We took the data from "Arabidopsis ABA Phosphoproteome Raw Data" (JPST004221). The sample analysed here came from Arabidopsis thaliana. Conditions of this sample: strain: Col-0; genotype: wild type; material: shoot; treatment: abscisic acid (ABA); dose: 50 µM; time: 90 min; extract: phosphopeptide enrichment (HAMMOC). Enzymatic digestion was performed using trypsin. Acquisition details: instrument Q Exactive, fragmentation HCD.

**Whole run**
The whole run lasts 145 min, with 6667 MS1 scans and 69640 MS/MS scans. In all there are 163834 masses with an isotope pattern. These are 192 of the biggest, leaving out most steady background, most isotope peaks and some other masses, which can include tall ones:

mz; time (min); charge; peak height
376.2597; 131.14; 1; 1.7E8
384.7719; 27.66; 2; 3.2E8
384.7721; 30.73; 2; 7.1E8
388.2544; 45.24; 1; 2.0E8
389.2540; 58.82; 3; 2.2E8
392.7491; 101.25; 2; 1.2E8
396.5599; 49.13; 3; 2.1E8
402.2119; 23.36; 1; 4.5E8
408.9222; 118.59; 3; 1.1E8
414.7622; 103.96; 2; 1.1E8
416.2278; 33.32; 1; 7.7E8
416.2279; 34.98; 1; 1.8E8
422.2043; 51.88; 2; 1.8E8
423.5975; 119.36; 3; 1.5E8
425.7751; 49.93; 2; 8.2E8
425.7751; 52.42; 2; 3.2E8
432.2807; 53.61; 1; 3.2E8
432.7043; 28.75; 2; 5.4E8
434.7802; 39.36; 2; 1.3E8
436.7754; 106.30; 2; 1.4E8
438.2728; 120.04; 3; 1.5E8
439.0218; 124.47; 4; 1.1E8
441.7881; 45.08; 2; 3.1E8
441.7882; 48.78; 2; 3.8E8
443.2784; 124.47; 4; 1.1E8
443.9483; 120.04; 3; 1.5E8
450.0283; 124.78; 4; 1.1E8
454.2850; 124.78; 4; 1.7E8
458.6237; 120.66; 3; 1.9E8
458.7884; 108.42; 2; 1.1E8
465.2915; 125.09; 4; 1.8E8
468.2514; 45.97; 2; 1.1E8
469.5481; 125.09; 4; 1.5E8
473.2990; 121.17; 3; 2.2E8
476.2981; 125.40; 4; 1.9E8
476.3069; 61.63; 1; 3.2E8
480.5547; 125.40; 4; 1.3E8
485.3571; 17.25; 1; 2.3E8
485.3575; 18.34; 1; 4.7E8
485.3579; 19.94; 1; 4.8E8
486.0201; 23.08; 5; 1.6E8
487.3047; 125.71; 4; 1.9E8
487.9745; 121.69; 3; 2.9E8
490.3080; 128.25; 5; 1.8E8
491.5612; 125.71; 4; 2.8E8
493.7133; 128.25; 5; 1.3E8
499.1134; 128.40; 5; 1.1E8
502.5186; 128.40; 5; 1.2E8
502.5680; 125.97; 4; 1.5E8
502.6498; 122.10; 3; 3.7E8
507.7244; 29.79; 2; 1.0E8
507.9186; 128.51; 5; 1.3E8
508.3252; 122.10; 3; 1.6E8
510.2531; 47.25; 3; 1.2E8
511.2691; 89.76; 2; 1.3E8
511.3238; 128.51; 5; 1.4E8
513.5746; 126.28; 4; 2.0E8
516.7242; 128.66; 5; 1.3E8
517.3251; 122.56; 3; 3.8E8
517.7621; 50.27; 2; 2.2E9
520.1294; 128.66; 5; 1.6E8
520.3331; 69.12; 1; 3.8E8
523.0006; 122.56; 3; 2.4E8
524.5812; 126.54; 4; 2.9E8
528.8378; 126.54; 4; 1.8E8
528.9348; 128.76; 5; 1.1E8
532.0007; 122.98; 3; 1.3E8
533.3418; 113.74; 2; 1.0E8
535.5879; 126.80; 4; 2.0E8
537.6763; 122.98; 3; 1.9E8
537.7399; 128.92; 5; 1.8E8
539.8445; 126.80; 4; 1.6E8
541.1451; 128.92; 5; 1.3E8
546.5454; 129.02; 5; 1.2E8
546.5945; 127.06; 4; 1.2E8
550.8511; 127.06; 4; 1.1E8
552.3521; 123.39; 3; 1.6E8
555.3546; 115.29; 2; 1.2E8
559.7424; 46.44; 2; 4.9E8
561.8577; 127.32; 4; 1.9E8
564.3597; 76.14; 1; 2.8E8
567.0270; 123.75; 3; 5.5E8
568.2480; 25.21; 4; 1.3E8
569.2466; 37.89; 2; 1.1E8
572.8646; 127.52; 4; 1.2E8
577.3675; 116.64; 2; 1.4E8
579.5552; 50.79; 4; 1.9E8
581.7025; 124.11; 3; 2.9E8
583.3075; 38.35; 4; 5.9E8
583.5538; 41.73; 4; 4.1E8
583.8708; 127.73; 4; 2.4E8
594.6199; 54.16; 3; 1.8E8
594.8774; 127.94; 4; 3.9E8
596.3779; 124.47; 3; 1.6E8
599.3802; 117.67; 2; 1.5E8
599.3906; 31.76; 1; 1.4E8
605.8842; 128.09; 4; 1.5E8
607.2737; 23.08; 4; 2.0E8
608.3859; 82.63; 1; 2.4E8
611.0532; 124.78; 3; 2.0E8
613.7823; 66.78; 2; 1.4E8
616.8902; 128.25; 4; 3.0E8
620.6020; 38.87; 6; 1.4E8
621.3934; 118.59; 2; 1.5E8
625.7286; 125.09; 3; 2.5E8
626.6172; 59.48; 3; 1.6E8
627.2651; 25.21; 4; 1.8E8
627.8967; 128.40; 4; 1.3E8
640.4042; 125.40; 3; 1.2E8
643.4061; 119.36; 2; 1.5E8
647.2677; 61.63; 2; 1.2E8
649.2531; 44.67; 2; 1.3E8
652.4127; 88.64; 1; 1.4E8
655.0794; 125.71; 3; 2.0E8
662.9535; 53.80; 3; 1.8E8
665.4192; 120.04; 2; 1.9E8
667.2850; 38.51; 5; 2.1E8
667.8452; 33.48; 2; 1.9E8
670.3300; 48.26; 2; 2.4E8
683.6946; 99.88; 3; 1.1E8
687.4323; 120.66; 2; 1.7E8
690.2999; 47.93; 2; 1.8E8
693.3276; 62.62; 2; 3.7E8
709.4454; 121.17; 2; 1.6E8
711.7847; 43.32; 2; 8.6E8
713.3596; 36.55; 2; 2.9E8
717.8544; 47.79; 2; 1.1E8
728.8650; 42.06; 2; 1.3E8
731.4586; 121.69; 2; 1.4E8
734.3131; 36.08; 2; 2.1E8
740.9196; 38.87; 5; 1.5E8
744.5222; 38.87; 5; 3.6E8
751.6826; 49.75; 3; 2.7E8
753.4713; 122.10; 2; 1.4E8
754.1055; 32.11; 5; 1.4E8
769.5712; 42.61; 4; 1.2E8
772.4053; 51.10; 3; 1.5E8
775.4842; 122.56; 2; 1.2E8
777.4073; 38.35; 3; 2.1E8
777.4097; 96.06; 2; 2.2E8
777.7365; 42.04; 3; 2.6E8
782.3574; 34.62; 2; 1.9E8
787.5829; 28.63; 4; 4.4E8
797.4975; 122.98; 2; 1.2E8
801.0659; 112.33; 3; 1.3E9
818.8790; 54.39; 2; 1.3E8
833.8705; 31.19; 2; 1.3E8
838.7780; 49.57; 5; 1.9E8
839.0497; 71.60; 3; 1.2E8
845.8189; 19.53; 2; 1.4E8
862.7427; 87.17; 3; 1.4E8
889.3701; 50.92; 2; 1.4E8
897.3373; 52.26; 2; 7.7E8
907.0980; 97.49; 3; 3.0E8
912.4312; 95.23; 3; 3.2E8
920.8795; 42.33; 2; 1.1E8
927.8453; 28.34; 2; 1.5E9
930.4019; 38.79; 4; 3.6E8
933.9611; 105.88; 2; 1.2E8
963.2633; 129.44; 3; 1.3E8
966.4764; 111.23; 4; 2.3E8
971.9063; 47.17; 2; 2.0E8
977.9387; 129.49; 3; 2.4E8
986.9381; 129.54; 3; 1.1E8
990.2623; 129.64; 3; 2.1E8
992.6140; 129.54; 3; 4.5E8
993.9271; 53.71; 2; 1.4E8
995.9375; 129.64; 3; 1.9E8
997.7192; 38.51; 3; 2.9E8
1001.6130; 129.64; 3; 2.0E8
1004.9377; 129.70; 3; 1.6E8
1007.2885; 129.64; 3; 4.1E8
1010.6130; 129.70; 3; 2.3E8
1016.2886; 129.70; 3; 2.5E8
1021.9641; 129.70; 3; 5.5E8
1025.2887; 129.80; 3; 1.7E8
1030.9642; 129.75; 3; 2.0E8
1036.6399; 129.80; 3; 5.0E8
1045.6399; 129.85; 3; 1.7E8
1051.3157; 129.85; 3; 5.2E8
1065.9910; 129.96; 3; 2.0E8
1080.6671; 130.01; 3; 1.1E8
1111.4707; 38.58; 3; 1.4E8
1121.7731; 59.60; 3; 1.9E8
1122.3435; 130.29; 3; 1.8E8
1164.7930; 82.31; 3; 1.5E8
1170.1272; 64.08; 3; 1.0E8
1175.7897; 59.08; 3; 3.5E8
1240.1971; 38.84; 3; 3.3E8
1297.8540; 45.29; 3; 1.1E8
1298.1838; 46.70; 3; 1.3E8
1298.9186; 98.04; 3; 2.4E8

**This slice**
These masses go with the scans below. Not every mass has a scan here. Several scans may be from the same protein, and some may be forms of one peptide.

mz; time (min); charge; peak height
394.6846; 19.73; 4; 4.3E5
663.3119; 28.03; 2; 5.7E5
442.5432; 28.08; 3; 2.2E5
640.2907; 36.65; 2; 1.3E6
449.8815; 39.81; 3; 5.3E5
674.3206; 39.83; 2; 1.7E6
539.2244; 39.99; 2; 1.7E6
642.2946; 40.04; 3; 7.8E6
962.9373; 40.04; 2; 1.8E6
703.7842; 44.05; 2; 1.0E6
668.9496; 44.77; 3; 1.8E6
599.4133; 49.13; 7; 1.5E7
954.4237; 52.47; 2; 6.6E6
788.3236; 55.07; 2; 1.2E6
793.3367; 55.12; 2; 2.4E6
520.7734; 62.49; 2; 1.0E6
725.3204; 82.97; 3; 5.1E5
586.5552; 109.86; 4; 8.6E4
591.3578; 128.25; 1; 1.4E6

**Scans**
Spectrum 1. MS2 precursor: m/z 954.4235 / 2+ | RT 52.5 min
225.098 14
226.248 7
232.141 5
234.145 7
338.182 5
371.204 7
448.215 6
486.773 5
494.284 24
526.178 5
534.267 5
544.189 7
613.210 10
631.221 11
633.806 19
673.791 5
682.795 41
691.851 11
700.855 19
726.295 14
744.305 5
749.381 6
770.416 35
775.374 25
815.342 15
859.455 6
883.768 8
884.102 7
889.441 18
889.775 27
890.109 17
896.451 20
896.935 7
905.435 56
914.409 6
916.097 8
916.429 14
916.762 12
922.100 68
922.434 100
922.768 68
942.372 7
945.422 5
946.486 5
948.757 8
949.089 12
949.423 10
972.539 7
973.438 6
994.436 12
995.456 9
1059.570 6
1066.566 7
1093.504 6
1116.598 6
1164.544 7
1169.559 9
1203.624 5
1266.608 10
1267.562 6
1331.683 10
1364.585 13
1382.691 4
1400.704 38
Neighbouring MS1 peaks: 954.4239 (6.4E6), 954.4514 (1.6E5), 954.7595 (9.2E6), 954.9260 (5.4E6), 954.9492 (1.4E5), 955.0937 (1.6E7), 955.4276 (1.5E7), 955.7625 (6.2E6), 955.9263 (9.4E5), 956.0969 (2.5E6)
Proposed peptide: (-17.03)-QESTDSLAVGS(+79.97)PPKSEGR (confidence 90%)
Protein: Uncharacterized protein (At1g59710, A0A384L969)
Identified fragments: y2 = 232.141 | y4 = 448.215 | y7 = 770.416 | y9 = 994.436 | y10 = 1093.504 | y11 = 1164.544 | b5 = 544.189 | b6 = 631.221 | b7 = 744.305 | b8 = 815.342 | b9 = 914.409 | y9-H3PO4 = 896.451 | y11-H3PO4 = 1066.566 | b5-H2O = 526.178 | b6-H2O = 613.210 | b7-H2O = 726.295 | p-H3PO4²⁺ = 905.435 | p-H2O²⁺ = 945.422

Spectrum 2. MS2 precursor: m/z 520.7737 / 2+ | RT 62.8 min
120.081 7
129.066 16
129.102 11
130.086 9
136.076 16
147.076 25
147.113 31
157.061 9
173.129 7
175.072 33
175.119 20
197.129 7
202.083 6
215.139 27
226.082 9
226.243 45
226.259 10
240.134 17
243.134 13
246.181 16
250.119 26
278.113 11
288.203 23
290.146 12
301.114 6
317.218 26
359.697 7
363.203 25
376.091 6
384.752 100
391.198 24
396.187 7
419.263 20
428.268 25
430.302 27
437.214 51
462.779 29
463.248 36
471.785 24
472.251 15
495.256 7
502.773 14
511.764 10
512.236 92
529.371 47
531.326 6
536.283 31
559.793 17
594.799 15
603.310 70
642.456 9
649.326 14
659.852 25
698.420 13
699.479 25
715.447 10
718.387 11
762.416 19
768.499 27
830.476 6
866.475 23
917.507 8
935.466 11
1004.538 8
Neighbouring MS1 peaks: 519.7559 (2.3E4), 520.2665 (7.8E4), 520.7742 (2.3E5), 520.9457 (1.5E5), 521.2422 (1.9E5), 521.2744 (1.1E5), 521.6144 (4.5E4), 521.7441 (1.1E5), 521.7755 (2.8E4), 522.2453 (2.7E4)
Proposed peptide: SSS(+79.97)GLVIAVK (confidence 99%)
Protein: Probable serine/threonine-protein kinase PBL1 (PBL1, Q8H186)
Identified fragments: y1 = 147.113 | y2 = 246.181 | y3 = 317.218 | y4 = 430.302 | y5 = 529.371 | y6 = 642.456 | y7 = 699.479 | y8 = 866.475 | b2 = 175.072 | y1-H2O = 129.102 | y1-NH3 = 130.086 | y8-H3PO4 = 768.499 | y8-H3PO4²⁺ = 384.752 | y9-H3PO4²⁺ = 428.268 | b2-H2O = 157.061 | b4-H3PO4 = 301.114 | a2 = 147.076 | p-H3PO4²⁺ = 471.785 | p-H2O²⁺ = 511.764

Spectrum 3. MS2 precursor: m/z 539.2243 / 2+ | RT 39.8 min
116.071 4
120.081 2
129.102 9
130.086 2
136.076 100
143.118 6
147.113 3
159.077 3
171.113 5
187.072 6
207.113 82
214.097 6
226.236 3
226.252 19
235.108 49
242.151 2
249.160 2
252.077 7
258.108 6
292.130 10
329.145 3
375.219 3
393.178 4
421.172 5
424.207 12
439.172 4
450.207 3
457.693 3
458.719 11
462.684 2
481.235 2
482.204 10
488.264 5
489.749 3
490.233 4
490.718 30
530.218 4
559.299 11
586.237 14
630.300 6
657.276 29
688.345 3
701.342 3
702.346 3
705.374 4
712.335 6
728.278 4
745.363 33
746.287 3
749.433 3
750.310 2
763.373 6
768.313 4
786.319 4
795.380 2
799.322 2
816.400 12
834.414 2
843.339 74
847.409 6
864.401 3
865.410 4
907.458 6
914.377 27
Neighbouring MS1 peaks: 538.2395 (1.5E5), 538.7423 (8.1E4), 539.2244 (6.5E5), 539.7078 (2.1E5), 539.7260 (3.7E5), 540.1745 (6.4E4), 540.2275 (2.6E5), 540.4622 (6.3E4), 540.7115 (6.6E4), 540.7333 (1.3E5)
Proposed peptide: YAGEAFRS(+79.97)P (confidence 99%)
Protein: Enolase 1, chloroplastic (ENO1, Q9C9C4)
Identified fragments: y1 = 116.071 | y3 = 439.172 | y4 = 586.237 | y5 = 657.276 | y5²⁺ = 329.145 | y6 = 786.319 | y7 = 843.339 | y8 = 914.377 | y8²⁺ = 457.693 | b2 = 235.108 | b3 = 292.130 | b4 = 421.172 | b7 = 795.380 | y4-H3PO4 = 488.264 | y5-H3PO4 = 559.299 | y6-H3PO4 = 688.345 | y6-H2O = 768.313 | y7-H3PO4 = 745.363 | y8-H3PO4 = 816.400 | b8-H3PO4 = 864.401 | a2 = 207.113 | a4 = 393.178 | p-H3PO4²⁺ = 490.233 | p-H2O²⁺ = 530.218 | internal-GE-CO = 159.077 | internal-GE = 187.072 | internal-AGE = 258.108 | Imm-F = 120.081 | Imm-Y = 136.076

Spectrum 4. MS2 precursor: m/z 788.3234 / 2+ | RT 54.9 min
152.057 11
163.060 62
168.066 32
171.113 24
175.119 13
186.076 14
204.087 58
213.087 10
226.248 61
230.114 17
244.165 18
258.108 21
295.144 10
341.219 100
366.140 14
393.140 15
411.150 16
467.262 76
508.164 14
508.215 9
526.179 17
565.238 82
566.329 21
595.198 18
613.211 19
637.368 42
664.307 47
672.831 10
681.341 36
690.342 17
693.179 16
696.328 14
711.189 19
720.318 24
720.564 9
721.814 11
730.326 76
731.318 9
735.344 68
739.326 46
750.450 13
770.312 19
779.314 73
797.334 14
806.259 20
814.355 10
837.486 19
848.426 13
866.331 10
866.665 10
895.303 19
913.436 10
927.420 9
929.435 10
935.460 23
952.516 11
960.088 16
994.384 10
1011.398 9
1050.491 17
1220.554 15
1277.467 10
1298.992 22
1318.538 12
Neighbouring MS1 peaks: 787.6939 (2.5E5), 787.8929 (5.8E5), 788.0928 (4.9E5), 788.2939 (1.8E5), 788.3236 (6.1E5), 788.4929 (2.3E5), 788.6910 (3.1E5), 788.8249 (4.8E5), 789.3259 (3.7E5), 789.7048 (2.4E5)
Proposed peptide: QES(+79.97)TDSLAVGS(+79.97)PPK (confidence 80%) or QEST(+79.97)DSLAVGS(+79.97)PPK (confidence 15%)
The doubt is over which residue is modified.
Protein: Uncharacterized protein (At1g59710, A0A384L969)
Identified fragments for the leading candidate: y2 = 244.165 | y3 = 341.219 | y4 = 508.215 | y5 = 565.238 | y6 = 664.307 | y7 = 735.344 | y8 = 848.426 | y9 = 935.460 | y10 = 1050.491 | y12 = 1318.538 | b2 = 258.108 | b9 = 1011.398 | y5-H3PO4 = 467.262 | y6-H3PO4 = 566.329 | y7-H3PO4 = 637.368 | y8-H3PO4 = 750.450 | y9-H3PO4 = 837.486 | y10-H3PO4 = 952.516 | y12-H3PO4 = 1220.554 | b6-NH3 = 711.189 | b8-H3PO4 = 814.355 | b8-NH3 = 895.303 | b9-NH3 = 994.384 | a2 = 230.114 | p-H3PO4²⁺ = 739.326 | p-H2O²⁺ = 779.314 | internal-AV = 171.113

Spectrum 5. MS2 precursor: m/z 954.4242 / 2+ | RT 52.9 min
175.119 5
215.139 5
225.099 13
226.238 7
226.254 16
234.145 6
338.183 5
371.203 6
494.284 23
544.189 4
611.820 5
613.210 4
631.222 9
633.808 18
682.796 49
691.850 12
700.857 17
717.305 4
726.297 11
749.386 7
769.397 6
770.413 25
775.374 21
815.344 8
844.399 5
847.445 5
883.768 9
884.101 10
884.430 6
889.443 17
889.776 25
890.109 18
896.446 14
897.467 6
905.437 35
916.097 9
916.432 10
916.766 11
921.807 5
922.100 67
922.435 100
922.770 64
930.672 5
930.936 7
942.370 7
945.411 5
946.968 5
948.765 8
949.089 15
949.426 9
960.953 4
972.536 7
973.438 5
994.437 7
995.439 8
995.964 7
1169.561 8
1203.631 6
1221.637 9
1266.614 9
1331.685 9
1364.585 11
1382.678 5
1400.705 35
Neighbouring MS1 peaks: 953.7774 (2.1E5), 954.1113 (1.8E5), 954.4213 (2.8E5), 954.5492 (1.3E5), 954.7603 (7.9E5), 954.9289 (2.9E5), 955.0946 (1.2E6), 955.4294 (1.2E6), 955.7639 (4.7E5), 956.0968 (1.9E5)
The same precursor as scan 1 and at about the same time. The peaks in common include that scan's b5, b6, b8, y7 and y9.
Proposed peptide: (-17.03)-QESTDSLAVGS(+79.97)PPKSEGR (confidence 90%)
Protein: Uncharacterized protein (At1g59710, A0A384L969)
Identified fragments: y1 = 175.119 | y7 = 770.413 | y9 = 994.437 | b5 = 544.189 | b6 = 631.222 | b8 = 815.344 | b6-H2O = 613.210 | b7-H2O = 726.297 | p-H3PO4²⁺ = 905.437 | p-H2O²⁺ = 945.411 | y9 13C = 995.439

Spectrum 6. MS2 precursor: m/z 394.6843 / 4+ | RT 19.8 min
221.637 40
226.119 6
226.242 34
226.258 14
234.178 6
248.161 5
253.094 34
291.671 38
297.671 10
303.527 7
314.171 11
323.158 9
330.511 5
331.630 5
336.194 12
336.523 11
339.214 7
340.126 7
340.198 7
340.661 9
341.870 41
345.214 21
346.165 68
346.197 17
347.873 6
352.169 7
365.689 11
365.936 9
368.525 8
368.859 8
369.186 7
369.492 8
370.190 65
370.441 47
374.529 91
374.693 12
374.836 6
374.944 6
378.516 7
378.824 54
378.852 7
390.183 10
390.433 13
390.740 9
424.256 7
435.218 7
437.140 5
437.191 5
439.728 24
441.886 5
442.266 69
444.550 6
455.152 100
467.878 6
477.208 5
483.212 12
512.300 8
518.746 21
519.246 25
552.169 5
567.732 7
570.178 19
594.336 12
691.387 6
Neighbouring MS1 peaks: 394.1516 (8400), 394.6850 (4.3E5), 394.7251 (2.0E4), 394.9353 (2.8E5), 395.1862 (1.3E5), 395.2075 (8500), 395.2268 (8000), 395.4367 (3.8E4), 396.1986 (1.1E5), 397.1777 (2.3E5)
Proposed peptide: HDSDDKLRS(+79.97)PPTK (confidence 99%)
Protein: hypothetical protein (AT9943_LOCUS23146, A0A7G2FJ62)
Identified fragments: y2 = 248.161 | y3 = 345.214 | y4 = 442.266 | y4²⁺ = 221.637 | y7²⁺ = 439.728 | y9³⁺ = 374.529 | y11³⁺ = 441.886 | b2 = 253.094 | b3 = 340.126 | b4 = 455.152 | b5 = 570.178 | b8³⁺ = 323.158 | b9²⁺ = 567.732 | b9³⁺ = 378.824 | b12³⁺ = 477.208 | y4-H2O = 424.256 | y7-H3PO4²⁺ = 390.740 | y9-H3PO4²⁺ = 512.300 | b4-H2O = 437.140 | b5-H2O = 552.169 | b9-H3PO4²⁺ = 518.746 | p-H3PO4⁴⁺ = 370.190 | p-H2O⁴⁺ = 390.183 | p-NH3⁴⁺ = 390.433 | internal-LRS(+79.97) = 437.191 | p-H3PO4⁴⁺ 13C = 370.441 | b9-H3PO4²⁺ 13C = 519.246

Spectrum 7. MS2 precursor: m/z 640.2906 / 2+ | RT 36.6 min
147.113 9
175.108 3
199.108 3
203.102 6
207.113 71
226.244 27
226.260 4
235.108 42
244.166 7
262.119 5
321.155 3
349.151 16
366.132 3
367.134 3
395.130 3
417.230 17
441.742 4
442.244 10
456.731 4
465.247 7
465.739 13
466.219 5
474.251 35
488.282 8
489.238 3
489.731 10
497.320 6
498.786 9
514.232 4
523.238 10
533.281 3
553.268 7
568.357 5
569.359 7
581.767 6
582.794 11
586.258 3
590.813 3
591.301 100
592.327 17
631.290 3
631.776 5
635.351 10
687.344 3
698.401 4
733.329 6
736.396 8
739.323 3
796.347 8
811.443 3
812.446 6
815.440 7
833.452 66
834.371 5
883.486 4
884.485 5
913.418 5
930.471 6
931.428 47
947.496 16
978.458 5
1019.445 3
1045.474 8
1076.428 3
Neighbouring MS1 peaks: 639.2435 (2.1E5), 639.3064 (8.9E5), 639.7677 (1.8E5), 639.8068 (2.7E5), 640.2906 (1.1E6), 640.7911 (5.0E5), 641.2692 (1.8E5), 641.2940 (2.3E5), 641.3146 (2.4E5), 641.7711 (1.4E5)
Proposed peptide: SFNPTFGSS(+79.97)KK (confidence 50%) or SFNPTFGS(+79.97)SKK (confidence 45%)
The doubt is over which residue is modified.
Protein: Regulator of chromosome condensation (RCC1) family with FYVE zinc finger domain-containing protein (At5g19420, F4K148)
Identified fragments for the leading candidate: y1 = 147.113 | y5 = 586.258 | y6 = 733.329 | y7 = 834.371 | y8 = 931.428 | y8²⁺ = 466.219 | y9 = 1045.474 | y9²⁺ = 523.238 | b2 = 235.108 | b3 = 349.151 | y5-H3PO4 = 488.282 | y6-H3PO4 = 635.351 | y7-H3PO4 = 736.396 | y8-H3PO4 = 833.452 | y8-H2O = 913.418 | y8-H3PO4²⁺ = 417.230 | y9-H3PO4 = 947.496 | y9-H3PO4²⁺ = 474.251 | y9-H2O²⁺ = 514.232 | a2 = 207.113 | a3 = 321.155 | p-H3PO4²⁺ = 591.301 | p-H2O²⁺ = 631.290 | p-NH3²⁺ = 631.776 | internal-PT = 199.108 | internal-FN = 262.119

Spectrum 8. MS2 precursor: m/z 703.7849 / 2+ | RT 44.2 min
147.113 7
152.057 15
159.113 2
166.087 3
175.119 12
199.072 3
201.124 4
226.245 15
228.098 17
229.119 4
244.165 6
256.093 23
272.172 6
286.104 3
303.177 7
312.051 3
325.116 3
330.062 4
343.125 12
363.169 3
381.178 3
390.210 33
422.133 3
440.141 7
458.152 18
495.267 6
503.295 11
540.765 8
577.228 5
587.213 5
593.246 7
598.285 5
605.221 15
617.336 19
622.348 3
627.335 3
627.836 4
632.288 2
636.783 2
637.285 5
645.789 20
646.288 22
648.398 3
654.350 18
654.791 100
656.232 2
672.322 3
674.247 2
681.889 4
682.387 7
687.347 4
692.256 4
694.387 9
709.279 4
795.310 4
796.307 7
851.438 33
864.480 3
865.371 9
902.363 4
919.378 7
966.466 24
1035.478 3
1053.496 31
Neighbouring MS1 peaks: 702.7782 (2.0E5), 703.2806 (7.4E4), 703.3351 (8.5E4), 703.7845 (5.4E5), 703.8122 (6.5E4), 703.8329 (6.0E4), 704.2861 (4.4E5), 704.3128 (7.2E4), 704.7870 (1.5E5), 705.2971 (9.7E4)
Proposed peptide: GS(+79.97)ESDFSNLSQR (confidence 95%) or GSES(+79.97)DFSNLSQR (confidence 5%)
The doubt is over which residue is modified.
Protein: hypothetical protein (AT9943_LOCUS23146, A0A7G2FJ62)
Identified fragments for the leading candidate: y1 = 175.119 | y2 = 303.177 | y3 = 390.210 | y4 = 503.295 | y5 = 617.336 | y7 = 851.438 | y8 = 966.466 | y9 = 1053.496 | y6-NH3 = 687.347 | y9-H2O = 1035.478 | b3-H3PO4 = 256.093 | b4-H3PO4 = 343.125 | b5-H3PO4 = 458.152 | b6-H3PO4 = 605.221 | b7-H3PO4 = 692.256 | b9-H3PO4 = 919.378 | p-H3PO4²⁺ = 654.791 | internal-LS = 201.124

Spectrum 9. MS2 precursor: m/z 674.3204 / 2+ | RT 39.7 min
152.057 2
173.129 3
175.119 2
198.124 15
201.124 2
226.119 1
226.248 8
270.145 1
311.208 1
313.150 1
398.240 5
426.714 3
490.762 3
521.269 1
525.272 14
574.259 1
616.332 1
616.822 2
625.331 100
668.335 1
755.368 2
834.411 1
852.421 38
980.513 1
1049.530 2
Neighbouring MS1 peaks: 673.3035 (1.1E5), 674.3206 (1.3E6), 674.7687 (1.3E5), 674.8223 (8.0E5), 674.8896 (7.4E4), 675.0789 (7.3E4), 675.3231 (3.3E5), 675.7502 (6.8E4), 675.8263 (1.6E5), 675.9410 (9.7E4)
Proposed peptide: SLS(+79.97)KPSFTSGTR (confidence 99%)
Protein: hypothetical protein (AT9943_LOCUS23146, A0A7G2FJ62)
Identified fragments: y1 = 175.119 | y5 = 521.269 | y6 = 668.335 | y7 = 755.368 | y8 = 852.421 | y8²⁺ = 426.714 | y9 = 980.513 | y9²⁺ = 490.762 | y10²⁺ = 574.259 | b2 = 201.124 | y8-H2O = 834.411 | y10-H3PO4 = 1049.530 | y10-H3PO4²⁺ = 525.272 | b3-H3PO4 = 270.145 | b4-H3PO4 = 398.240 | a2 = 173.129 | p-H3PO4²⁺ = 625.331

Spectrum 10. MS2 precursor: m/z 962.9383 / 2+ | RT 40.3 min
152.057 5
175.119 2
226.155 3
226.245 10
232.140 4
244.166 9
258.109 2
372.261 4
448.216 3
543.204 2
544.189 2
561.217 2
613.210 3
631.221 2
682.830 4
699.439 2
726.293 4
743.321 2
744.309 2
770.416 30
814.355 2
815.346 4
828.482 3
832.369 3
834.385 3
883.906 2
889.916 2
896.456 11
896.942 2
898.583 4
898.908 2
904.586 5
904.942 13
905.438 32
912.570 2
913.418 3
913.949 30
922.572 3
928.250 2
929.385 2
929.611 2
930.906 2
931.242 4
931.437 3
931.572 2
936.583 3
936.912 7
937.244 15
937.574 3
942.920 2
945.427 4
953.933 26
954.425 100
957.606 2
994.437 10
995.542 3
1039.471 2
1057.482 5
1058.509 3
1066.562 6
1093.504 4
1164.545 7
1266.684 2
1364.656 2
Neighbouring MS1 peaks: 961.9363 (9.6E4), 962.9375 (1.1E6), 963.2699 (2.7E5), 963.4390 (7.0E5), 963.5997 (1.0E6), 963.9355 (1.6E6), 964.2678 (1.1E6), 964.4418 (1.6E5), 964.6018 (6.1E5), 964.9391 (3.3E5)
Compared with scan 5, this peptide measures about 17.03 Da heavier. Recurring here: scan 5's y1, y7 and y9. Moved by the same mass: that scan's b5 to 561.217, b8 to 832.369.
Proposed peptide: QESTDSLAVGS(+79.97)PPKSEGR (confidence 99%)
Protein: Uncharacterized protein (At1g59710, A0A384L969)
Identified fragments: y1 = 175.119 | y2 = 232.140 | y4 = 448.216 | y7 = 770.416 | y9 = 994.437 | y10 = 1093.504 | y11 = 1164.545 | y13 = 1364.656 | y13²⁺ = 682.830 | y16²⁺ = 834.385 | y17²⁺ = 898.908 | b2 = 258.109 | b5 = 561.217 | b8 = 832.369 | b9 = 931.437 | y9-H3PO4 = 896.456 | y11-H3PO4 = 1066.562 | y13-H3PO4 = 1266.684 | b5-H2O = 543.204 | b5-NH3 = 544.189 | b6-NH3 = 631.221 | b7-H2O = 743.321 | b7-NH3 = 744.309 | b8-H2O = 814.355 | b8-NH3 = 815.346 | b9-H2O = 913.418 | b11-H3PO4 = 1057.482 | p-H3PO4²⁺ = 913.949 | p-H2O²⁺ = 953.933 | p-NH3²⁺ = 954.425 | internal-PK = 226.155

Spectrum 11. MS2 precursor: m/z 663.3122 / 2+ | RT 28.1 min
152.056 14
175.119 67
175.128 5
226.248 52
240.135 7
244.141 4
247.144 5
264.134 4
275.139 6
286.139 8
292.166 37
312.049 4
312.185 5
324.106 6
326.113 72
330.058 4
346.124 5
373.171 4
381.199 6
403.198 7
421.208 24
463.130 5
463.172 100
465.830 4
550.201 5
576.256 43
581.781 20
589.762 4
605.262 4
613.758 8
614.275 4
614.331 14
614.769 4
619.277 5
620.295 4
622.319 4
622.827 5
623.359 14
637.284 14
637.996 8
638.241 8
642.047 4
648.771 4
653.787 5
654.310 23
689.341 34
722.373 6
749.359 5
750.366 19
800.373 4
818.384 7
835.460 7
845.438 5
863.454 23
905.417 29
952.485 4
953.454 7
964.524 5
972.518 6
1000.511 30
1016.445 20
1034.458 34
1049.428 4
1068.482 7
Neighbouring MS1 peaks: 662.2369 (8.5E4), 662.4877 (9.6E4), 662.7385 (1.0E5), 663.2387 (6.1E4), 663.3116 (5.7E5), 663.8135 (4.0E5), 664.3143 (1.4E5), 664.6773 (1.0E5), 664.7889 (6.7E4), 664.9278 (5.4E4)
Proposed peptide: YKESELIHC(+47.98)R (confidence 90%)
Protein: Chlorophyll a-b binding protein 6, chloroplastic (LHCA1, Q01667)
Identified fragments: y1 = 175.119 | y2 = 326.113 | y3 = 463.172 | y4 = 576.256 | y5 = 689.341 | y6 = 818.384 | y7 = 905.417 | y8 = 1034.458 | y9²⁺ = 581.781 | b2 = 292.166 | b3 = 421.208 | b5 = 637.284 | b6 = 750.366 | b7 = 863.454 | b8 = 1000.511 | y6-H2O = 800.373 | y8-H2O = 1016.445 | b2-NH3 = 275.139 | b3-H2O = 403.198 | b5-H2O = 619.277 | b7-H2O = 845.438 | a6 = 722.373 | a7 = 835.460 | a8 = 972.518 | p-H2O²⁺ = 654.310 | internal-ESE = 346.124

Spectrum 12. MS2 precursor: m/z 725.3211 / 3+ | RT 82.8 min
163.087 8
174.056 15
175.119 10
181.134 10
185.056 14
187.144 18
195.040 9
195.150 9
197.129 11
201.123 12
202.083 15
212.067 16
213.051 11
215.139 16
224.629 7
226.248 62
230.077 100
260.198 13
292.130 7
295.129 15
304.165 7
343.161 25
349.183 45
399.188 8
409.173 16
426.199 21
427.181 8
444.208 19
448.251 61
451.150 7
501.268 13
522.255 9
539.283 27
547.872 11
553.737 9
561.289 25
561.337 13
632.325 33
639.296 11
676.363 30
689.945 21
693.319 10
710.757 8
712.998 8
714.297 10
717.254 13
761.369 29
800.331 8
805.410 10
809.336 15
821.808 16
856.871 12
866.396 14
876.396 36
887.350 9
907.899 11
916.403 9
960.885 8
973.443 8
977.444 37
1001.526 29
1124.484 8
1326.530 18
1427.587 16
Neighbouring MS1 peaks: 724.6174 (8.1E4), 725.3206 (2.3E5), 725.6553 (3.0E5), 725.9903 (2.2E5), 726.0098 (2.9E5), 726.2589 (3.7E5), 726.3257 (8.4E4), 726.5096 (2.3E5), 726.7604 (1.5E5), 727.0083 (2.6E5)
Proposed peptide: DNLTLW(+3.99)TSDM(+15.99)TDEAGDEIK (confidence 90%)
Protein: 14-3-3-like protein GF14 psi (GRF3, P42644)
Identified fragments: y2 = 260.198 | y5 = 561.289 | y6 = 632.325 | y7 = 761.369 | y8 = 876.396 | y9 = 977.444 | y10 = 1124.484 | y12 = 1326.530 | y13 = 1427.587 | y13²⁺ = 714.297 | y14²⁺ = 809.336 | y16²⁺ = 916.403 | b2 = 230.077 | b3 = 343.161 | b4 = 444.208 | y10-H2O²⁺ = 553.737 | y14-H2O²⁺ = 800.331 | y15-H2O²⁺ = 856.871 | b2-H2O = 212.067 | b2-NH3 = 213.051 | b4-H2O = 426.199 | b4-NH3 = 427.181 | b5-H2O = 539.283 | a2 = 202.083 | internal-LT-CO = 187.144 | internal-LT-H2O = 197.129 | internal-LT = 215.139 | internal-W(+3.99)T = 292.130 | internal-LW(+3.99) = 304.165 | internal-TSDM(+15.99) = 451.150

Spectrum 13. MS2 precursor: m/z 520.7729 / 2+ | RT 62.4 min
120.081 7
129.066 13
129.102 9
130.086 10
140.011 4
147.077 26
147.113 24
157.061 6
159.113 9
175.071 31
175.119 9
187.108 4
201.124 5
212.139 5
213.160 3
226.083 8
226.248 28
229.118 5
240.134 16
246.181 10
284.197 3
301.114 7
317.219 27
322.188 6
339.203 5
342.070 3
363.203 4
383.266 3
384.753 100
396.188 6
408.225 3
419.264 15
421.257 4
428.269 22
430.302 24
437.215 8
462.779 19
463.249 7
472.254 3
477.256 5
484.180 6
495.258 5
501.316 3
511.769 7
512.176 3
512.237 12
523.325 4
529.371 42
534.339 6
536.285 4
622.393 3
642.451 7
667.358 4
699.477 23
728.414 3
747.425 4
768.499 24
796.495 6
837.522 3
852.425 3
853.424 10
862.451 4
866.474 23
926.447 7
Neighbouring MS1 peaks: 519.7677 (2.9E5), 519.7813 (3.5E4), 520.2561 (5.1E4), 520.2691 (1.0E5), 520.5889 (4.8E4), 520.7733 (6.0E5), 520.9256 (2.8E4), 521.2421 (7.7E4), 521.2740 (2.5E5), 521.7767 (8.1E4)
The same precursor as scan 2 and at about the same time. Recurring here: scan 2's y1, y2, y3, y4, y5, y6, y7 and y8.
Proposed peptide: SSS(+79.97)GLVIAVK (confidence 99%)
Protein: Probable serine/threonine-protein kinase PBL1 (PBL1, Q8H186)
Identified fragments: y1 = 147.113 | y2 = 246.181 | y3 = 317.219 | y4 = 430.302 | y5 = 529.371 | y6 = 642.451 | y7 = 699.477 | y8 = 866.474 | y9²⁺ = 477.256 | b2 = 175.071 | b3 = 342.070 | b5 = 512.176 | y1-H2O = 129.102 | y1-NH3 = 130.086 | y8-H3PO4 = 768.499 | y8-H3PO4²⁺ = 384.753 | y9-H3PO4²⁺ = 428.269 | b2-H2O = 157.061 | b4-H3PO4 = 301.114 | a2 = 147.077 | a5 = 484.180 | p-H2O²⁺ = 511.769 | internal-LV = 213.160 | internal-VIA = 284.197 | internal-GLVI = 383.266

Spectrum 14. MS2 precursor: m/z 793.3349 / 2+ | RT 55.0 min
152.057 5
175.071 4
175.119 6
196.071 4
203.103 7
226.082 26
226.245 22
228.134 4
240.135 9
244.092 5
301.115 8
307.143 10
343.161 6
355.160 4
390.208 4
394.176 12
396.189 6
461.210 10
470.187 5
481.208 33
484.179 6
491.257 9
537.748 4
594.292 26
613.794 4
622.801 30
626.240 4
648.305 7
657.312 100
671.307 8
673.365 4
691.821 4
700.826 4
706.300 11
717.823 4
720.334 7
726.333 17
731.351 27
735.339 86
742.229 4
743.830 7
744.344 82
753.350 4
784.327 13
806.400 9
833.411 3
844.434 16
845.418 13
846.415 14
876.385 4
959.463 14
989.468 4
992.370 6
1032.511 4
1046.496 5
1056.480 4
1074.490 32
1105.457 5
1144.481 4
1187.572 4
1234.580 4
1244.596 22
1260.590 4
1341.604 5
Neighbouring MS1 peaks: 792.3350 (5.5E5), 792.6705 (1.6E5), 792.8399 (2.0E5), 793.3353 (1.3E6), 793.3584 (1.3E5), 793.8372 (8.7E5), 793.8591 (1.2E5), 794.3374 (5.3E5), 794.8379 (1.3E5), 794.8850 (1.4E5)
Proposed peptide: SSS(+79.97)GLDDLHLSSC(+57.02)K (confidence 99%)
Protein: Probable serine/threonine-protein kinase PBL1 (PBL1, Q8H186)
Identified fragments: y2 = 307.143 | y3 = 394.176 | y4 = 481.208 | y5 = 594.292 | y6 = 731.351 | y7 = 844.434 | y8 = 959.463 | y9 = 1074.490 | y9²⁺ = 537.748 | y10 = 1187.572 | y11 = 1244.596 | y11²⁺ = 622.801 | y12²⁺ = 706.300 | b2 = 175.071 | b7 = 742.229 | b9 = 992.370 | b10 = 1105.457 | y9-H2O = 1056.480 | y11-H2O²⁺ = 613.794 | y12-H3PO4²⁺ = 657.312 | y13-H3PO4²⁺ = 700.826 | b3-H3PO4 = 244.092 | b4-H3PO4 = 301.115 | p-H3PO4²⁺ = 744.344 | p-H2O²⁺ = 784.327

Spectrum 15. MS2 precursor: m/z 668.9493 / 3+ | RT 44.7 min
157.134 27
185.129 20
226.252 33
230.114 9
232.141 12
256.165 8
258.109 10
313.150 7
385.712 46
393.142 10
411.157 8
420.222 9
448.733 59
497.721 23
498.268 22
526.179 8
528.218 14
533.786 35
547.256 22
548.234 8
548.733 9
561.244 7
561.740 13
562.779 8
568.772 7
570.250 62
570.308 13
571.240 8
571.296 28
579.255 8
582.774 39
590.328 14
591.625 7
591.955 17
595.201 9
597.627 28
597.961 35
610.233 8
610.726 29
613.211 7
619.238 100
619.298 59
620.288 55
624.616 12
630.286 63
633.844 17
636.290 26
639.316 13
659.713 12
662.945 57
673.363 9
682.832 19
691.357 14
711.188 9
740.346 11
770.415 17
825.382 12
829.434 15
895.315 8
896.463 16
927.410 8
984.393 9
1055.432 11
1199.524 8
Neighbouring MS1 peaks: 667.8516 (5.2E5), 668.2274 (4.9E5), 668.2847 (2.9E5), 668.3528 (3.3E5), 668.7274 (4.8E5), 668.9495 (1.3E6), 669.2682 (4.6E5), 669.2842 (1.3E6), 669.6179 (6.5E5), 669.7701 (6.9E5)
Against scan 10, the neutral mass is about 79.96 Da heavier. Shared peaks include scan 10's b2, y2, y7 and y13²⁺.
Proposed peptide: QES(+79.97)TDSLAVGS(+79.97)PPKSEGR (confidence 80%) or QEST(+79.97)DSLAVGS(+79.97)PPKSEGR (confidence 15%)
The doubt is over which residue is modified.
Protein: Uncharacterized protein (At1g59710, A0A384L969)
Identified fragments for the leading candidate: y2 = 232.141 | y6 = 673.363 | y7 = 770.415 | y7²⁺ = 385.712 | y9²⁺ = 497.721 | y10²⁺ = 547.256 | y11²⁺ = 582.774 | y12²⁺ = 639.316 | y13²⁺ = 682.832 | y14²⁺ = 740.346 | b2 = 258.109 | y8-H3PO4²⁺ = 420.222 | y9-H3PO4 = 896.463 | y9-H3PO4²⁺ = 448.733 | y10-H3PO4²⁺ = 498.268 | y11-H3PO4²⁺ = 533.786 | y12-H3PO4²⁺ = 590.328 | y13-H3PO4²⁺ = 633.844 | y14-H3PO4²⁺ = 691.357 | y16-H3PO4²⁺ = 825.382 | b6-NH3 = 711.188 | b8-NH3 = 895.315 | a2 = 230.114 | p-H3PO4³⁺ = 636.290 | p-H2O³⁺ = 662.945

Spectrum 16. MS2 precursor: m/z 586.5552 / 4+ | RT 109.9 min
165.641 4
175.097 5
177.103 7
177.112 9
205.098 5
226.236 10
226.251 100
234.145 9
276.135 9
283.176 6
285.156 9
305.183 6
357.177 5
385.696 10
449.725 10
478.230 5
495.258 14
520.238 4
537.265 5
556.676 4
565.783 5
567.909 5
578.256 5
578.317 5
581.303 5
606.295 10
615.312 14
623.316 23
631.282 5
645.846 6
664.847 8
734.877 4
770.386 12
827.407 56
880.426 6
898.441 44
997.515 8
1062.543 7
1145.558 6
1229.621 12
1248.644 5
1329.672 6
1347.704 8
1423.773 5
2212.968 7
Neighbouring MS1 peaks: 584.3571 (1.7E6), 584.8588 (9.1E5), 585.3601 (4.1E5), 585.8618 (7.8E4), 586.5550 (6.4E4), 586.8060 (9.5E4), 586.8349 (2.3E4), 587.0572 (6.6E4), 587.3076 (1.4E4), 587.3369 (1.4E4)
Proposed peptide: GVQYLNEIKDSVVAGFQW(+3.99)ASK (confidence 40%)
Protein: Elongation factor 2 (LOS1, Q9ASR1), if the peptide is right
Identified fragments: y2 = 234.145 | y3 = 305.183 | y4 = 495.258 | y5 = 623.316 | y6 = 770.386 | y6²⁺ = 385.696 | y7 = 827.407 | y8 = 898.441 | y8²⁺ = 449.725 | y9 = 997.515 | b3 = 285.156 | y4-NH3 = 478.230 | y5-NH3 = 606.295 | y8-H2O = 880.426 | b11-H2O = 1229.621 | b11-H2O²⁺ = 615.312 | b12-NH3 = 1329.672 | b12-H2O²⁺ = 664.847 | internal-GF-CO = 177.103 | internal-GF = 205.098 | internal-FQ = 276.135 | internal-LNE = 357.177 | internal-YLNE = 520.238

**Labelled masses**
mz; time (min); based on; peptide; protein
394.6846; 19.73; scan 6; HDSDDKLRS(+79.97)PPTK; hypothetical protein (A0A7G2FJ62)
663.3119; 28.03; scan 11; YKESELIHC(+47.98)R; LHCA1
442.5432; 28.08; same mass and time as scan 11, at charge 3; YKESELIHC(+47.98)R; LHCA1
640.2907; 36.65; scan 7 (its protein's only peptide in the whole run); SFNPTFGSS(+79.97)KK (site uncertain); Regulator of chromosome condensation (RCC1) family with FYVE zinc finger domain-containing protein (F4K148) (rests on one peptide)
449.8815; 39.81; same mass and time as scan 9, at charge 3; SLS(+79.97)KPSFTSGTR; hypothetical protein (A0A7G2FJ62)
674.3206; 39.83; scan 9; SLS(+79.97)KPSFTSGTR; hypothetical protein (A0A7G2FJ62)
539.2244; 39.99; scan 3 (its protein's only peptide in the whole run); YAGEAFRS(+79.97)P; ENO1 (rests on one peptide)
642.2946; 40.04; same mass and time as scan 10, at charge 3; QESTDSLAVGS(+79.97)PPKSEGR; Uncharacterized protein (A0A384L969)
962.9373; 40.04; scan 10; QESTDSLAVGS(+79.97)PPKSEGR; Uncharacterized protein (A0A384L969)
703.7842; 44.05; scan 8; GS(+79.97)ESDFSNLSQR (site uncertain); hypothetical protein (A0A7G2FJ62)
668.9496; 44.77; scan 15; QES(+79.97)TDSLAVGS(+79.97)PPKSEGR (site uncertain); Uncharacterized protein (A0A384L969)
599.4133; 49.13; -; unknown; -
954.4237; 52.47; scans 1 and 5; (-17.03)-QESTDSLAVGS(+79.97)PPKSEGR; Uncharacterized protein (A0A384L969)
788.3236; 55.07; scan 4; QES(+79.97)TDSLAVGS(+79.97)PPK (site uncertain); Uncharacterized protein (A0A384L969)
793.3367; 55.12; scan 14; SSS(+79.97)GLDDLHLSSC(+57.02)K; PBL1
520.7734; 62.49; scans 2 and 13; SSS(+79.97)GLVIAVK; PBL1
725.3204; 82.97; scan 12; DNLTLW(+3.99)TSDM(+15.99)TDEAGDEIK; GRF3
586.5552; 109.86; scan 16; GVQYLNEIKDSVVAGFQW(+3.99)ASK (only a guess); LOS1, if the peptide is right
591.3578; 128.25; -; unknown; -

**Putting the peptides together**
- Scans 1, 4, 5, 10 and 15: 2 peptides of Uncharacterized protein (At1g59710, A0A384L969). These scans cover residues 194-211 of its 326 residues.
- Scans 2, 13 and 14: 2 peptides of Probable serine/threonine-protein kinase PBL1 (PBL1, Q8H186). These scans cover residues 13-26 and 90-99 of its 389 residues.
- Scans 6, 8 and 9: 3 peptides of hypothetical protein (AT9943_LOCUS23146, A0A7G2FJ62). These scans cover residues 146-169 and 602-614 of its 614 residues.